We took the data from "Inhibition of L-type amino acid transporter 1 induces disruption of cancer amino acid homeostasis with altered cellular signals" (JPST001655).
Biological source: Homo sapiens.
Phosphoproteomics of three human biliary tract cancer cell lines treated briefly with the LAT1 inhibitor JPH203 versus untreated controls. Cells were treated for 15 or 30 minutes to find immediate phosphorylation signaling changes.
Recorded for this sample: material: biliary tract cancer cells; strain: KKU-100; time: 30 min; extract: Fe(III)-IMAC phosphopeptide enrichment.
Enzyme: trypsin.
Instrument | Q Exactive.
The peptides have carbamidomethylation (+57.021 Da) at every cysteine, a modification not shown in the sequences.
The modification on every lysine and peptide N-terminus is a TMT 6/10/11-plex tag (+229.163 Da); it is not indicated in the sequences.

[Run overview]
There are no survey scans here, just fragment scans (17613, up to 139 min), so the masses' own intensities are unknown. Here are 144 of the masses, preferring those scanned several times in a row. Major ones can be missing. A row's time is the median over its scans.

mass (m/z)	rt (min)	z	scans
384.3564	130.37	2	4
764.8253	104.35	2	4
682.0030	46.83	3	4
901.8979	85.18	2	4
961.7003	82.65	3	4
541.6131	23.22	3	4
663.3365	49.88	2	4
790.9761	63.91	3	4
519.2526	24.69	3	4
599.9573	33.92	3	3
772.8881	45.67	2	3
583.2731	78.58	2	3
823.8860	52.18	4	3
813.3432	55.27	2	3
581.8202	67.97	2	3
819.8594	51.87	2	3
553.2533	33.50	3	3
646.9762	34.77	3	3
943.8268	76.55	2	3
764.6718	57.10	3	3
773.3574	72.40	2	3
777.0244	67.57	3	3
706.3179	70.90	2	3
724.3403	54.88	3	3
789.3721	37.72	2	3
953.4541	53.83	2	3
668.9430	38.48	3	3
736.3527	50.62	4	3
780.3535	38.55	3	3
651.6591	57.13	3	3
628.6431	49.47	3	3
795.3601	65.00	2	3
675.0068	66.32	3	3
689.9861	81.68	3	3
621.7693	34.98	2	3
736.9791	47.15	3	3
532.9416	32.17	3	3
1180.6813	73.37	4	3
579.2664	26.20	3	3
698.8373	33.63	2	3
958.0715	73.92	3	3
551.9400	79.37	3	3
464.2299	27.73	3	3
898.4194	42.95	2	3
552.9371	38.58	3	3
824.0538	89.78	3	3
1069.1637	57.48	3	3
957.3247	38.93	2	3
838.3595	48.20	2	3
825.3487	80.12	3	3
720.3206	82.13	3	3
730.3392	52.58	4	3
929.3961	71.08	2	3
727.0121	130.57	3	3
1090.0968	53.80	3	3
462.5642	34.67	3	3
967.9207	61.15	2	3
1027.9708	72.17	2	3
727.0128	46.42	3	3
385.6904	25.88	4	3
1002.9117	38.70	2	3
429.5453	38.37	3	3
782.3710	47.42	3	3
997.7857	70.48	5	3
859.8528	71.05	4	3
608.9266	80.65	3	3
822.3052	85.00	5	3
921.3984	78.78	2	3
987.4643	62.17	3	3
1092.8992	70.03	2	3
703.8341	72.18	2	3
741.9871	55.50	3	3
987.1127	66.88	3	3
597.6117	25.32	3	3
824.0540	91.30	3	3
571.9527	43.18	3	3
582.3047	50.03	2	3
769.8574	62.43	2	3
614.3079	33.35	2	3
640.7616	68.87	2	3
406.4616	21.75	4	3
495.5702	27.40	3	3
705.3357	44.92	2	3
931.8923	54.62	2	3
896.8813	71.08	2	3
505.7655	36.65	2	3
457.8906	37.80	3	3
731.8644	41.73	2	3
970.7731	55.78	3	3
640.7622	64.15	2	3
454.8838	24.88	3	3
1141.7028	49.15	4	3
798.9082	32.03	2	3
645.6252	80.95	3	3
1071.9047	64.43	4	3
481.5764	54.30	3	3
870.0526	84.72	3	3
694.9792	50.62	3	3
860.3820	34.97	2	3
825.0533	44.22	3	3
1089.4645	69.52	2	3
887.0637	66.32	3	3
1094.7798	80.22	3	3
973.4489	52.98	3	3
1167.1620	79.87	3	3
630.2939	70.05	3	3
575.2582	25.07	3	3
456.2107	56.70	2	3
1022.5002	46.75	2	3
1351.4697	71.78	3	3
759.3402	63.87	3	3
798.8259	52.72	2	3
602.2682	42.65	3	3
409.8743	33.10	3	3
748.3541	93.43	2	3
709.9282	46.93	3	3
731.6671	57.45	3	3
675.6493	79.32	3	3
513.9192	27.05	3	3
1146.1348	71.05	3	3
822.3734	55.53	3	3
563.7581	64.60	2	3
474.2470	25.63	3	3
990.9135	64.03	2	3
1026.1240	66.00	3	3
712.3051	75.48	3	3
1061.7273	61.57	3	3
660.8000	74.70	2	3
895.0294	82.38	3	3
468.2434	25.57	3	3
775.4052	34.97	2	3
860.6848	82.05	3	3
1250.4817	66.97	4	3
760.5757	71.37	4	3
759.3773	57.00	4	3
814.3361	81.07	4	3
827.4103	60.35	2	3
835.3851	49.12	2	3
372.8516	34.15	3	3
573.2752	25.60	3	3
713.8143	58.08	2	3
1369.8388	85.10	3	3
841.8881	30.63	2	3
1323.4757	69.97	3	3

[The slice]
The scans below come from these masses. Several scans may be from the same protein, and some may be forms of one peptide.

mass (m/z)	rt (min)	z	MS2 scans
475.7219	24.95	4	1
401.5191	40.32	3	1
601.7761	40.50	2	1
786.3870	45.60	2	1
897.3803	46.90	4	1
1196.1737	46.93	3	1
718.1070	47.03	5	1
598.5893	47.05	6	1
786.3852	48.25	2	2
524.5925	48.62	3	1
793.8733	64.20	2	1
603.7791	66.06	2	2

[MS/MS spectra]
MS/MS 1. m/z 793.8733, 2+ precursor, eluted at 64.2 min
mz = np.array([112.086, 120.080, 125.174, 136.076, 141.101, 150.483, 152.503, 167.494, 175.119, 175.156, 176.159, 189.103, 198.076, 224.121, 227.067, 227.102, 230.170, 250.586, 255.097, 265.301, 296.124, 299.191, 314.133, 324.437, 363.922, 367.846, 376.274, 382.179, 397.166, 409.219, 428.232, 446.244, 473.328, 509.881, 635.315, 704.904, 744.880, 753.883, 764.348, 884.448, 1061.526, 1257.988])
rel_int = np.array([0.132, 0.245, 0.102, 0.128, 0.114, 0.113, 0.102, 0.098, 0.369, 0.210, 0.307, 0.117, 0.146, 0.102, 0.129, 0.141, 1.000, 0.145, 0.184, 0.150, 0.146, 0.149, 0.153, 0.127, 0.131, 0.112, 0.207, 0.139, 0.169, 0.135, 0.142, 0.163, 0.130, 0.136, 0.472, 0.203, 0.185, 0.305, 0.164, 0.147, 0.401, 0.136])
Putative IDs:
1) S[Phospho]EPSLEPESFR [likely, 70%]
From: Palmitoyltransferase ZDHHC5 (ZDHHC5, Q9C0B5), if the peptide is right
Matched peaks: 175.119 -> y1, 409.219 -> y3, 635.315 -> y5, 1061.526 -> y9, 397.166 -> b1, 428.232 -> b2-H3PO4, 744.880 -> prec-H3PO4 2+, 296.124 -> int(EPS-H2O), 314.133 -> int(EPS), 112.086 -> imm(R-NH3), 120.080 -> imm(F), 230.170 -> intact tag

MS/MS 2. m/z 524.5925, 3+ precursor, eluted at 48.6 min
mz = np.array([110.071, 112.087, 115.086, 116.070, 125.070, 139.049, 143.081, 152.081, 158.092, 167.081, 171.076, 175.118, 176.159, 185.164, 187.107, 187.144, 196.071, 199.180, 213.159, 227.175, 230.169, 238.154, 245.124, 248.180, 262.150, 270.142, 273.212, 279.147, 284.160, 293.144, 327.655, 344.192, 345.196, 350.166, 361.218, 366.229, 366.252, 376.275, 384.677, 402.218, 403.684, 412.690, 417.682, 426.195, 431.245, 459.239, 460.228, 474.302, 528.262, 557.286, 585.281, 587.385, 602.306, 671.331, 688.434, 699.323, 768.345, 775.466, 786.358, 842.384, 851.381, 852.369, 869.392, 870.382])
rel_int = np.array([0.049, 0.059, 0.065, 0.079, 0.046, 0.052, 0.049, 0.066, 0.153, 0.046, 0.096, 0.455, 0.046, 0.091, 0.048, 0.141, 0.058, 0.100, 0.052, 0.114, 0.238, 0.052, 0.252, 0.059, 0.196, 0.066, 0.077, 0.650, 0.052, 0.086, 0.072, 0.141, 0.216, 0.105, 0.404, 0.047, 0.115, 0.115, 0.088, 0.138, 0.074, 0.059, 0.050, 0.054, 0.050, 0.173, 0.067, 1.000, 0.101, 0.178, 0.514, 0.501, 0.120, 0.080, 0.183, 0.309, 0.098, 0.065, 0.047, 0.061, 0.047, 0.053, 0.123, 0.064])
Putative IDs:
1) DGGS[Phospho]GNSTIIVSR [confident, 99%]
From: E3 ubiquitin-protein ligase HUWE1 (HUWE1, Q7Z6Z7)
Matched peaks: 175.118 -> y1, 262.150 -> y2, 361.218 -> y3, 474.302 -> y4, 587.385 -> y5, 688.434 -> y6, 775.466 -> y7, 345.196 -> b1, 402.218 -> b2, 459.239 -> b3, 158.092 -> y1-NH3, 245.124 -> y2-NH3, 344.192 -> y3-NH3, 528.262 -> b4-H3PO4, 585.281 -> b5-H3PO4, 699.323 -> b6-H3PO4, 786.358 -> b7-H3PO4, 431.245 -> a3, 185.164 -> int(IV-CO), 187.107 -> int(VS), 199.180 -> int(II-CO), 213.159 -> int(IV), 227.175 -> int(II), 112.087 -> imm(R-NH3), 230.169 -> intact tag

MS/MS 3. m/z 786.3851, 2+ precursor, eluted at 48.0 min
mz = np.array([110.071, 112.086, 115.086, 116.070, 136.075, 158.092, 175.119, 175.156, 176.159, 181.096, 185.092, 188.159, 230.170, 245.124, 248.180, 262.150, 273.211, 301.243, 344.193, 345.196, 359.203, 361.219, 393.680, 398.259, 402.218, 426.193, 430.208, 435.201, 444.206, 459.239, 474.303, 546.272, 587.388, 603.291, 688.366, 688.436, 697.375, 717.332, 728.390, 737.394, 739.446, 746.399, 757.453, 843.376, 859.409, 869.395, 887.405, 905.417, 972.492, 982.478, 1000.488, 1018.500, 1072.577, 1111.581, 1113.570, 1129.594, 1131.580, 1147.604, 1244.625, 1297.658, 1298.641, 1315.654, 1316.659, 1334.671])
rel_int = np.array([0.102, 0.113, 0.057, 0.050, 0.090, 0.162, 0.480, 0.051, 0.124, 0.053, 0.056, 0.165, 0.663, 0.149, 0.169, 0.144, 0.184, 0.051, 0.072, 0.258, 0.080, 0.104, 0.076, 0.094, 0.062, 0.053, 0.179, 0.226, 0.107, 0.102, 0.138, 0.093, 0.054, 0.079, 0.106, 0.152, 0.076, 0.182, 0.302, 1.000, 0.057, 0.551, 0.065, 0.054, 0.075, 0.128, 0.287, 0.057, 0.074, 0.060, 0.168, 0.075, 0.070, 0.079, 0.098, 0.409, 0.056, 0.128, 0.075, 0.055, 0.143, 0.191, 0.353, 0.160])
The same neutral mass as scan 2, in a different charge state. A modification may sit on another residue here, which would move the fragments between the two sites. Shared peaks include scan 2's b2, b3, y1, y2, y3, y4, y5 and y6.
Putative IDs:
1) DGGSGNS[Phospho]TIIVSR [probable, 95%]
2) DGGSGNST[Phospho]IIVSR [unlikely, 5%]
Same sequence; the site is what is uncertain.
From: E3 ubiquitin-protein ligase HUWE1 (HUWE1, Q7Z6Z7)
Matched peaks, taking the likeliest candidate: 175.119 -> y1, 262.150 -> y2, 361.219 -> y3, 474.303 -> y4, 587.388 -> y5, 688.436 -> y6, 345.196 -> b1, 402.218 -> b2, 459.239 -> b3, 546.272 -> b4, 603.291 -> b5, 717.332 -> b6, 158.092 -> y1-NH3, 245.124 -> y2-NH3, 344.193 -> y3-NH3, 757.453 -> y7-H3PO4, 1072.577 -> y11-H3PO4, 1129.594 -> y12-H3PO4, 887.405 -> b8-H3PO4, 1000.488 -> b9-H3PO4, 1113.570 -> b10-H3PO4, 737.394 -> prec-H3PO4 2+, 112.086 -> imm(R-NH3), 230.170 -> intact tag

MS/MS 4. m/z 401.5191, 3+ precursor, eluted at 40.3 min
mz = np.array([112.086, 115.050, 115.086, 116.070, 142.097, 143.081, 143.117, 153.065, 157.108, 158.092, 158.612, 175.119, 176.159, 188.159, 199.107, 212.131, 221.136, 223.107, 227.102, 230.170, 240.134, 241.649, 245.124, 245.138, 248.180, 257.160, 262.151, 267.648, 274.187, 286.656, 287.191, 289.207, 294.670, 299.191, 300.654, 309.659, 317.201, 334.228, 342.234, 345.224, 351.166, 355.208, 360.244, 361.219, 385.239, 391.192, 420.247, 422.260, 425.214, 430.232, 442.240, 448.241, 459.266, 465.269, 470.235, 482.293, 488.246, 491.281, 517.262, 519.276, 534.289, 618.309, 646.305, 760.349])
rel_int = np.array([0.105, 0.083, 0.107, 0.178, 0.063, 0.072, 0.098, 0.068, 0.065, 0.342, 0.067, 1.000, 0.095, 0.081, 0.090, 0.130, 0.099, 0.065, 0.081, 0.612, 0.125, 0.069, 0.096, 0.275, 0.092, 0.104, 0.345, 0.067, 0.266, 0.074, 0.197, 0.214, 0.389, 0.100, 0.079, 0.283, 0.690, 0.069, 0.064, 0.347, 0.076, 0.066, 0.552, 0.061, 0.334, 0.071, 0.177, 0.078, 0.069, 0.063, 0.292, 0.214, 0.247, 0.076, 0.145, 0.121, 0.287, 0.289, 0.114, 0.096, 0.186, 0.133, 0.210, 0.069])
Putative IDs:
1) SMS[Phospho]ENAVR [confident, 99%]
From: Isoform 5 of Mitochondrial fission factor (MFF, Q9GZY8-5) (or a close relative)
Matched peaks: 175.119 -> y1, 274.187 -> y2, 345.224 -> y3, 459.266 -> y4, 317.201 -> b1, 448.241 -> b2, 157.108 -> y1-H2O, 158.092 -> y1-NH3, 257.160 -> y2-NH3, 442.240 -> y4-NH3, 430.232 -> b2-H2O, 517.262 -> b3-H3PO4, 646.305 -> b4-H3PO4, 760.349 -> b5-H3PO4, 289.207 -> a1, 420.247 -> a2, 112.086 -> imm(R-NH3), 230.170 -> intact tag

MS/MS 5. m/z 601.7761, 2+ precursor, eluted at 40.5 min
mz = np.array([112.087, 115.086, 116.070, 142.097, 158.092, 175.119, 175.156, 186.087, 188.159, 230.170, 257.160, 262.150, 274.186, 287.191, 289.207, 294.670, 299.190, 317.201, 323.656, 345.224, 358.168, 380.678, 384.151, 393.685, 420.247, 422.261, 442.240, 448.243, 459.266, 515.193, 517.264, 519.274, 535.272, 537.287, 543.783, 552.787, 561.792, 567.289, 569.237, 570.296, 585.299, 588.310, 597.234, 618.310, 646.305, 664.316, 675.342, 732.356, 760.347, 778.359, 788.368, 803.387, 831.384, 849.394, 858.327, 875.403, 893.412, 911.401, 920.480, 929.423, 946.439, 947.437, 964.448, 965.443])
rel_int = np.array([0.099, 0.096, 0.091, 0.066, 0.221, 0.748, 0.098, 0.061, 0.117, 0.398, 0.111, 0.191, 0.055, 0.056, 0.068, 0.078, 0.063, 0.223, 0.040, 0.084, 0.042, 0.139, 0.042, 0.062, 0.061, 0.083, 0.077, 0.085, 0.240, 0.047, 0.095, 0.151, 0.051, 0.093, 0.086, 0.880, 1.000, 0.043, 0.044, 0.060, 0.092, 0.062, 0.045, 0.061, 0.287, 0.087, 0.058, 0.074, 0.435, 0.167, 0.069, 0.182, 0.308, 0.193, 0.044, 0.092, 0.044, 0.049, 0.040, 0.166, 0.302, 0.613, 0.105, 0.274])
The same neutral mass as scan 4, at another charge and at about the same time. The peaks in common include scan 4's b1, b2, y1, y2, y3 and y4.
Putative IDs:
1) SMS[Phospho]ENAVR [confident, 98%]
From: Isoform 5 of Mitochondrial fission factor (MFF, Q9GZY8-5) (or a close relative)
Matched peaks: 175.119 -> y1, 274.186 -> y2, 345.224 -> y3, 459.266 -> y4, 588.310 -> y5, 317.201 -> b1, 448.243 -> b2, 858.327 -> b5, 158.092 -> y1-NH3, 257.160 -> y2-NH3, 442.240 -> y4-NH3, 570.296 -> y5-H2O, 788.368 -> y7-H3PO4, 517.264 -> b3-H3PO4, 597.234 -> b3-H2O, 646.305 -> b4-H3PO4, 760.347 -> b5-H3PO4, 831.384 -> b6-H3PO4, 289.207 -> a1, 420.247 -> a2, 552.787 -> prec-H3PO4 2+, 186.087 -> int(NA), 112.087 -> imm(R-NH3), 230.170 -> intact tag

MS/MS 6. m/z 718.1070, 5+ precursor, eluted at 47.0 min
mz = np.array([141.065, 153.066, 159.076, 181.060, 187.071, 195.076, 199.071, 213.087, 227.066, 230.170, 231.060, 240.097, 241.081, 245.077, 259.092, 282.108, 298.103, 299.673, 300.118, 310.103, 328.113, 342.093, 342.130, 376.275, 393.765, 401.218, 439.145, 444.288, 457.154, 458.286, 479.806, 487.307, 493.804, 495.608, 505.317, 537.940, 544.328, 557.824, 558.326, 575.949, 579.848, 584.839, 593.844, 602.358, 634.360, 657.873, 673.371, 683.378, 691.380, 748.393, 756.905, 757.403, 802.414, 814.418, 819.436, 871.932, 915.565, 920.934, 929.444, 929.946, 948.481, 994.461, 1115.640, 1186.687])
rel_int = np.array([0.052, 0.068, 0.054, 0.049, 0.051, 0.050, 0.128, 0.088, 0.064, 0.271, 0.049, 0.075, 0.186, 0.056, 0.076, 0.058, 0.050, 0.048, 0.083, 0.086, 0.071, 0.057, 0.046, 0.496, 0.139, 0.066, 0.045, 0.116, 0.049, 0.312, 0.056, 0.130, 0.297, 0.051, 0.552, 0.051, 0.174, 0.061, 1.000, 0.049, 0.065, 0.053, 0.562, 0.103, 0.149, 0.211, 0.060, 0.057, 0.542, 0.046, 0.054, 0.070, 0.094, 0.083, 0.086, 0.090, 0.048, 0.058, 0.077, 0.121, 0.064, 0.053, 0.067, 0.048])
Putative IDs:
1) KAQEAEAQS[Phospho]EDDDEDT[Phospho]EEEQGEEK [confident, 99%]
From: Nucleolar MIF4G domain-containing protein 1 (NOM1, Q5C9Z4)
Matched peaks: 376.275 -> y1, 505.317 -> y2, 634.360 -> y3, 691.380 -> y4, 819.436 -> y5, 948.481 -> y6, 393.765 -> b3 2+, 915.565 -> b4, 458.286 -> b4 2+, 493.804 -> b5 2+, 1115.640 -> b6, 558.326 -> b6 2+, 1186.687 -> b7, 593.844 -> b7 2+, 657.873 -> b8 2+, 487.307 -> y2-H2O, 673.371 -> y4-H2O, 802.414 -> y5-NH3, 401.218 -> y5-H2O 2+, 584.839 -> b7-H2O 2+, 756.905 -> b10-H3PO4 2+, 814.418 -> b11-H3PO4 2+, 871.932 -> b12-H3PO4 2+, 929.444 -> b13-H3PO4 2+, 159.076 -> int(GE-CO), 187.071 -> int(GE), 227.066 -> int(ED-H2O), 231.060 -> int(DD), 241.081 -> int(EE-H2O), 245.077 -> int(ED), 259.092 -> int(EE), 230.170 -> intact tag, 757.403 -> b10-H3PO4 2+ iso1, 929.946 -> b13-H3PO4 2+ iso1

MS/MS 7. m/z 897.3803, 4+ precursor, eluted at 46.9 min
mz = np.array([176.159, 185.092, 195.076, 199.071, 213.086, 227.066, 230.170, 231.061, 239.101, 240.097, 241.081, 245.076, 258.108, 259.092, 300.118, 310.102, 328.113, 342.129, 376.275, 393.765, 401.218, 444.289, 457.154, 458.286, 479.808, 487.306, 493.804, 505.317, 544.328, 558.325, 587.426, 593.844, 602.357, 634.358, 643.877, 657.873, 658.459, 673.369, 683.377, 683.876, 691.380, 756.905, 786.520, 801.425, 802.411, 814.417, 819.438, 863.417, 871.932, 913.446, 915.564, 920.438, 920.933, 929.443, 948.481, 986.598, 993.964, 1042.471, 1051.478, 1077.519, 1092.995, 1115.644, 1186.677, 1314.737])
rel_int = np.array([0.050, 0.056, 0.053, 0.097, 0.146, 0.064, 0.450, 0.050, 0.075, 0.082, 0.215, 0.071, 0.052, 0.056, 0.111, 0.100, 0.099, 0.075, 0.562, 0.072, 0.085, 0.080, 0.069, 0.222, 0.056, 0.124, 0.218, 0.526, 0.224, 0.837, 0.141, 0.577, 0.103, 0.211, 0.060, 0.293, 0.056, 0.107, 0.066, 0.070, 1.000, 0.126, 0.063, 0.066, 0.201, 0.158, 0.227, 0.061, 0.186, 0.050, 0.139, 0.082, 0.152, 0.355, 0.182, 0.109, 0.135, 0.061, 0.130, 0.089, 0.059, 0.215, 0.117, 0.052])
Same neutral mass as scan 6, in a different charge state and at about the same time. The peaks in common include that scan's b7 2+, b8 2+, y1, y2, y3, y4, y5 and y6.
Putative IDs:
1) KAQEAEAQS[Phospho]EDDDEDT[Phospho]EEEQGEEK [confident, 99%]
From: Nucleolar MIF4G domain-containing protein 1 (NOM1, Q5C9Z4)
Matched peaks: 376.275 -> y1, 505.317 -> y2, 634.358 -> y3, 691.380 -> y4, 819.438 -> y5, 948.481 -> y6, 1077.519 -> y7, 587.426 -> b1, 658.459 -> b2, 786.520 -> b3, 393.765 -> b3 2+, 915.564 -> b4, 458.286 -> b4 2+, 986.598 -> b5, 493.804 -> b5 2+, 1115.644 -> b6, 558.325 -> b6 2+, 1186.677 -> b7, 593.844 -> b7 2+, 1314.737 -> b8, 657.873 -> b8 2+, 487.306 -> y2-H2O, 673.369 -> y4-H2O, 801.425 -> y5-H2O, 802.411 -> y5-NH3, 401.218 -> y5-H2O 2+, 756.905 -> b10-H3PO4 2+, 814.417 -> b11-H3PO4 2+, 871.932 -> b12-H3PO4 2+, 929.443 -> b13-H3PO4 2+, 993.964 -> b14-H3PO4 2+, 1051.478 -> b15-H3PO4 2+, 227.066 -> int(ED-H2O), 231.061 -> int(DD), 240.097 -> int(QE-H2O), 241.081 -> int(EE-H2O), 245.076 -> int(ED), 258.108 -> int(QE), 259.092 -> int(EE), 230.170 -> intact tag

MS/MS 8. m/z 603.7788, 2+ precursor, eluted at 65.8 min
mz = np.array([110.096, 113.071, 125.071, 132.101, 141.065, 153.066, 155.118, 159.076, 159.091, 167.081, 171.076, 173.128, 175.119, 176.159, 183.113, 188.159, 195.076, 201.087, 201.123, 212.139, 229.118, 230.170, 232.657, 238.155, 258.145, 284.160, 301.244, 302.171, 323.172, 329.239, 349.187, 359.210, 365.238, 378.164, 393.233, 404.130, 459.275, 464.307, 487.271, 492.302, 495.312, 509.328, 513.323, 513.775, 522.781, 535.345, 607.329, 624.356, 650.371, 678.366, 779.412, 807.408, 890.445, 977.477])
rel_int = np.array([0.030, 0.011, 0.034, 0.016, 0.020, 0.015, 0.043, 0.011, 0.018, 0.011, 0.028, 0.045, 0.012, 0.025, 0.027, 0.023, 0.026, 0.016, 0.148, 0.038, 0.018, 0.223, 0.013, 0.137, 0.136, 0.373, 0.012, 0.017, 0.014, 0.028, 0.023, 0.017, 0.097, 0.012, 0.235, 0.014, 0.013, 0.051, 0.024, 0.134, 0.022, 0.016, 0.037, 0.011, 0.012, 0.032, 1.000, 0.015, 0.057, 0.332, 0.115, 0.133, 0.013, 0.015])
Putative IDs:
1) YVDAETS[Phospho]L [likely, 80%]
2) YVDAET[Phospho]SL [unlikely, 20%]
Same sequence; the site is what is uncertain.
From: Sodium bicarbonate cotransporter 3 (SLC4A7, Q9Y6M7)
Matched peaks, taking the likeliest candidate: 132.101 -> y1, 393.233 -> b1, 492.302 -> b2, 607.329 -> b3, 678.366 -> b4, 807.408 -> b5, 201.123 -> y2-H3PO4, 302.171 -> y3-H3PO4, 890.445 -> b6-H2O, 977.477 -> b7-H3PO4, 365.238 -> a1, 464.307 -> a2, 650.371 -> a4, 779.412 -> a5, 201.087 -> int(AE), 230.170 -> intact tag

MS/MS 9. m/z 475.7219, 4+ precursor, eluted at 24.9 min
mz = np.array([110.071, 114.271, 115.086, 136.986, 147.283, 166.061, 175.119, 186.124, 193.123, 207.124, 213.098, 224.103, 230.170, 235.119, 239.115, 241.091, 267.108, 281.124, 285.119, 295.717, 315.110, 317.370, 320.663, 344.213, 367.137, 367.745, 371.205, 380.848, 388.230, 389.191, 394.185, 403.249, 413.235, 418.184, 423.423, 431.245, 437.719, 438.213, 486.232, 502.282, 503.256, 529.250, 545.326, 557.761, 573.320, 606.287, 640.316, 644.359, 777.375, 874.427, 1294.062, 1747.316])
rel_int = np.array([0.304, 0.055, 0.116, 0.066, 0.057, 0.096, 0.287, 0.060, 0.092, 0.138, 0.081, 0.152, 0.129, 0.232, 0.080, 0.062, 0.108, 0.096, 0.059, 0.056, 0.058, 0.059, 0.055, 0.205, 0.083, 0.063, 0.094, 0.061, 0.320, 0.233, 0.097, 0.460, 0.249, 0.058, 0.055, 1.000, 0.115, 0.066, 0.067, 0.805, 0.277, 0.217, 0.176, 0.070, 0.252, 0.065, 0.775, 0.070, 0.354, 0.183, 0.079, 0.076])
Putative IDs:
1) GGSAAATS[Phospho]NPHHDNVR [probable, 95%]
From: Isoform 5 of Mitochondrial fission factor (MFF, Q9GZY8-5) (or a close relative)
Matched peaks: 175.119 -> y1, 388.230 -> y3, 503.256 -> y4, 640.316 -> y5, 320.663 -> y5 2+, 777.375 -> y6, 389.191 -> y6 2+, 874.427 -> y7, 437.719 -> y7 2+, 344.213 -> b2, 431.245 -> b3, 502.282 -> b4, 573.320 -> b5, 644.359 -> b6, 371.205 -> y3-NH3, 486.232 -> y4-NH3, 529.250 -> y9-H3PO4 2+, 413.235 -> b3-H2O, 403.249 -> a3, 545.326 -> a5, 207.124 -> int(PH-CO), 235.119 -> int(PH), 367.137 -> int(HDN), 110.071 -> imm(H), 230.170 -> intact tag

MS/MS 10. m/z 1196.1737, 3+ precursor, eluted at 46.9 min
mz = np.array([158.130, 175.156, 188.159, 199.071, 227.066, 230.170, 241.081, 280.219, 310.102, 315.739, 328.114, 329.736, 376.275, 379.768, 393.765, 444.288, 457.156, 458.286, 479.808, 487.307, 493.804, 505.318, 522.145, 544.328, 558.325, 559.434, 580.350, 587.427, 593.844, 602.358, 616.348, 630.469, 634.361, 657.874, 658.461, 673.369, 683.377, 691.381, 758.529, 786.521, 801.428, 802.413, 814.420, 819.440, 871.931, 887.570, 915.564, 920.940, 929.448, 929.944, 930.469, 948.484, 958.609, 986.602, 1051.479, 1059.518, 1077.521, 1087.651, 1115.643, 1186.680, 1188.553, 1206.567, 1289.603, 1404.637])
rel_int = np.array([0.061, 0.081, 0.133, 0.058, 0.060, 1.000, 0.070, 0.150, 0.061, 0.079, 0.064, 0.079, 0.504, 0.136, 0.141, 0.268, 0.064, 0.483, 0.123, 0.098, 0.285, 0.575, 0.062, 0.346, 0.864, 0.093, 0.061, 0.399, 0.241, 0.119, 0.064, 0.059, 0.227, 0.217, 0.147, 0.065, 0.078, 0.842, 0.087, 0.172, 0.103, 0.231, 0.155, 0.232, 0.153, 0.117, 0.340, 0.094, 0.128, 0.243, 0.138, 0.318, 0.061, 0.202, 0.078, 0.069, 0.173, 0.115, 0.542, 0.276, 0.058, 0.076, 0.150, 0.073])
The same neutral mass as scan 6, at another charge and at about the same time. Shared peaks include that scan's b7 2+, b8 2+, y1, y2, y3, y4, y5 and y6.
Putative IDs:
1) KAQEAEAQS[Phospho]EDDDEDT[Phospho]EEEQGEEK [confident, 99%]
From: Nucleolar MIF4G domain-containing protein 1 (NOM1, Q5C9Z4)
Matched peaks: 376.275 -> y1, 505.318 -> y2, 634.361 -> y3, 691.381 -> y4, 819.440 -> y5, 948.484 -> y6, 1077.521 -> y7, 1206.567 -> y8, 587.427 -> b1, 658.461 -> b2, 329.736 -> b2 2+, 786.521 -> b3, 393.765 -> b3 2+, 915.564 -> b4, 458.286 -> b4 2+, 986.602 -> b5, 493.804 -> b5 2+, 1115.643 -> b6, 558.325 -> b6 2+, 1186.680 -> b7, 593.844 -> b7 2+, 657.874 -> b8 2+, 487.307 -> y2-H2O, 616.348 -> y3-H2O, 673.369 -> y4-H2O, 801.428 -> y5-H2O, 802.413 -> y5-NH3, 930.469 -> y6-H2O, 1059.518 -> y7-H2O, 1188.553 -> y8-H2O, 1289.603 -> y9-H3PO4, 1404.637 -> y10-H3PO4, 814.420 -> b11-H3PO4 2+, 871.931 -> b12-H3PO4 2+, 929.448 -> b13-H3PO4 2+, 1051.479 -> b15-H3PO4 2+, 559.434 -> a1, 630.469 -> a2, 758.529 -> a3, 887.570 -> a4, 958.609 -> a5, 1087.651 -> a6, 230.170 -> intact tag, 929.944 -> b13-H3PO4 2+ iso1

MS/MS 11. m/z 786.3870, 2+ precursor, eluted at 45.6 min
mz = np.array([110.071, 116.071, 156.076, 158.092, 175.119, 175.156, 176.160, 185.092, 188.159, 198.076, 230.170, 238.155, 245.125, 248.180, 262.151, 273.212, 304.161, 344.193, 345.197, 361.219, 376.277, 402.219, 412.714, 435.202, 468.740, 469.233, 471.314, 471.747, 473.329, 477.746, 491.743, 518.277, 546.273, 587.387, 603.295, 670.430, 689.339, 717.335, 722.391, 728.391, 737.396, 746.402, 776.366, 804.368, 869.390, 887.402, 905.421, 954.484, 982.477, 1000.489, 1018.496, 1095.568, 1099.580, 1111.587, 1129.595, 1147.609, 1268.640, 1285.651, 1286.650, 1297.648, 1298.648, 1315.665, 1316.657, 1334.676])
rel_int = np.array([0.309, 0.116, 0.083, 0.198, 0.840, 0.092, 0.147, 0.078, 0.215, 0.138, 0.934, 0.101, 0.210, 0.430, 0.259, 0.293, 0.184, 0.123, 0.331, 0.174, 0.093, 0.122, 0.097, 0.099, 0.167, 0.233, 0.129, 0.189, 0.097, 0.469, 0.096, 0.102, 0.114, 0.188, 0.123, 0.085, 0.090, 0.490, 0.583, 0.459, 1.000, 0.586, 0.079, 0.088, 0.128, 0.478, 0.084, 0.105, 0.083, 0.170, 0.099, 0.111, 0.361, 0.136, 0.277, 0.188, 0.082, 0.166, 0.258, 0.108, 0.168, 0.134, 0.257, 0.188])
Same neutral mass as scan 2, in a different charge state, but 3 min earlier. A modification may sit on another residue here, which would move the fragments between the two sites. The peaks in common include that scan's b1, b2, y1, y2, y3 and y5.
Putative IDs:
1) DGGSGNST[Phospho]IIVSR [confident, 99%]
From: E3 ubiquitin-protein ligase HUWE1 (HUWE1, Q7Z6Z7)
Matched peaks: 175.119 -> y1, 262.151 -> y2, 361.219 -> y3, 587.387 -> y5, 345.197 -> b1, 402.219 -> b2, 546.273 -> b4, 603.295 -> b5, 717.335 -> b6, 804.368 -> b7, 158.092 -> y1-NH3, 245.125 -> y2-NH3, 344.193 -> y3-NH3, 670.430 -> y6-H3PO4, 1129.595 -> y12-H3PO4, 887.402 -> b8-H3PO4, 1000.489 -> b9-H3PO4, 518.277 -> a4, 689.339 -> a6, 737.396 -> prec-H3PO4 2+, 230.170 -> intact tag

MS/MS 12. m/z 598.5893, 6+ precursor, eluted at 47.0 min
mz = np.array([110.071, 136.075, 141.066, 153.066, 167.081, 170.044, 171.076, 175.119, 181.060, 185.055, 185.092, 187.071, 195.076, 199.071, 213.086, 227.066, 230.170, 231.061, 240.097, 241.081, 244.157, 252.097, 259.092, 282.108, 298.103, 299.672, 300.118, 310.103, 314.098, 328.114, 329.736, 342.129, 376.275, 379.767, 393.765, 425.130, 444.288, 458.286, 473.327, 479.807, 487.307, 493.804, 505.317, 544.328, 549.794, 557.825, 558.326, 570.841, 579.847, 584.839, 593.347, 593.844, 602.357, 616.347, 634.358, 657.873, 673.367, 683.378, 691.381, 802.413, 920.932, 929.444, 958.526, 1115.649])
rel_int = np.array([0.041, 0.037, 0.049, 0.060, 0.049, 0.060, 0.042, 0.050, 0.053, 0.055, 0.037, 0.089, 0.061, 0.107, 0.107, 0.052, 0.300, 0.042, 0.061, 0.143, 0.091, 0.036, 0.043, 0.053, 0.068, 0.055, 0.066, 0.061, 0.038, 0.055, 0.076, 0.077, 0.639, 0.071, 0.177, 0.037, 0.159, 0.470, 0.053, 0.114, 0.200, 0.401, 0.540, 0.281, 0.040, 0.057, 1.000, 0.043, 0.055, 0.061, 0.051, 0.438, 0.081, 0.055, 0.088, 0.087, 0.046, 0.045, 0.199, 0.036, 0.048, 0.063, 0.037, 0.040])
Same neutral mass as scan 7, at another charge and at about the same time. The peaks in common include scan 7's b6, b6 2+, b7 2+, b8 2+, y1, y2, y3 and y4.
Putative IDs:
1) KAQEAEAQS[Phospho]EDDDEDT[Phospho]EEEQGEEK [confident, 99%]
From: Nucleolar MIF4G domain-containing protein 1 (NOM1, Q5C9Z4)
Matched peaks: 376.275 -> y1, 505.317 -> y2, 634.358 -> y3, 691.381 -> y4, 329.736 -> b2 2+, 393.765 -> b3 2+, 458.286 -> b4 2+, 493.804 -> b5 2+, 1115.649 -> b6, 558.326 -> b6 2+, 593.844 -> b7 2+, 657.873 -> b8 2+, 487.307 -> y2-H2O, 244.157 -> y2-H2O 2+, 616.347 -> y3-H2O, 673.367 -> y4-H2O, 802.413 -> y5-NH3, 584.839 -> b7-H2O 2+, 929.444 -> b13-H3PO4 2+, 187.071 -> int(GE), 231.061 -> int(DD), 241.081 -> int(EE-H2O), 259.092 -> int(EE), 230.170 -> intact tag

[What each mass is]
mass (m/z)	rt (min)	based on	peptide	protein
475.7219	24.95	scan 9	GGSAAATS[Phospho]NPHHDNVR	MFF (or a close relative)
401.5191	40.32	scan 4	SMS[Phospho]ENAVR	MFF (or a close relative)
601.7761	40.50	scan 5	SMS[Phospho]ENAVR	MFF (or a close relative)
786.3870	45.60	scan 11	DGGSGNST[Phospho]IIVSR	HUWE1
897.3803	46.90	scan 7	KAQEAEAQS[Phospho]EDDDEDT[Phospho]EEEQGEEK	NOM1
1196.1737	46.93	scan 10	KAQEAEAQS[Phospho]EDDDEDT[Phospho]EEEQGEEK	NOM1
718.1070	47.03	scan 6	KAQEAEAQS[Phospho]EDDDEDT[Phospho]EEEQGEEK	NOM1
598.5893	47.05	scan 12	KAQEAEAQS[Phospho]EDDDEDT[Phospho]EEEQGEEK	NOM1
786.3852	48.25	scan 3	DGGSGNS[Phospho]TIIVSR (site uncertain)	HUWE1
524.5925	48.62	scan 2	DGGS[Phospho]GNSTIIVSR	HUWE1
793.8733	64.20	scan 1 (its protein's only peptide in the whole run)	S[Phospho]EPSLEPESFR (uncertain)	ZDHHC5, if the peptide is right (rests on one peptide)
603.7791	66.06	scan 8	YVDAETS[Phospho]L (site uncertain)	SLC4A7

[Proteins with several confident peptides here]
- Scans 4, 5 and 9: 2 peptides of Isoform 5 of Mitochondrial fission factor (MFF, Q9GZY8-5). These scans cover residues 129-136 and 152-167 of its 238 residues. Each could also come from a close relative.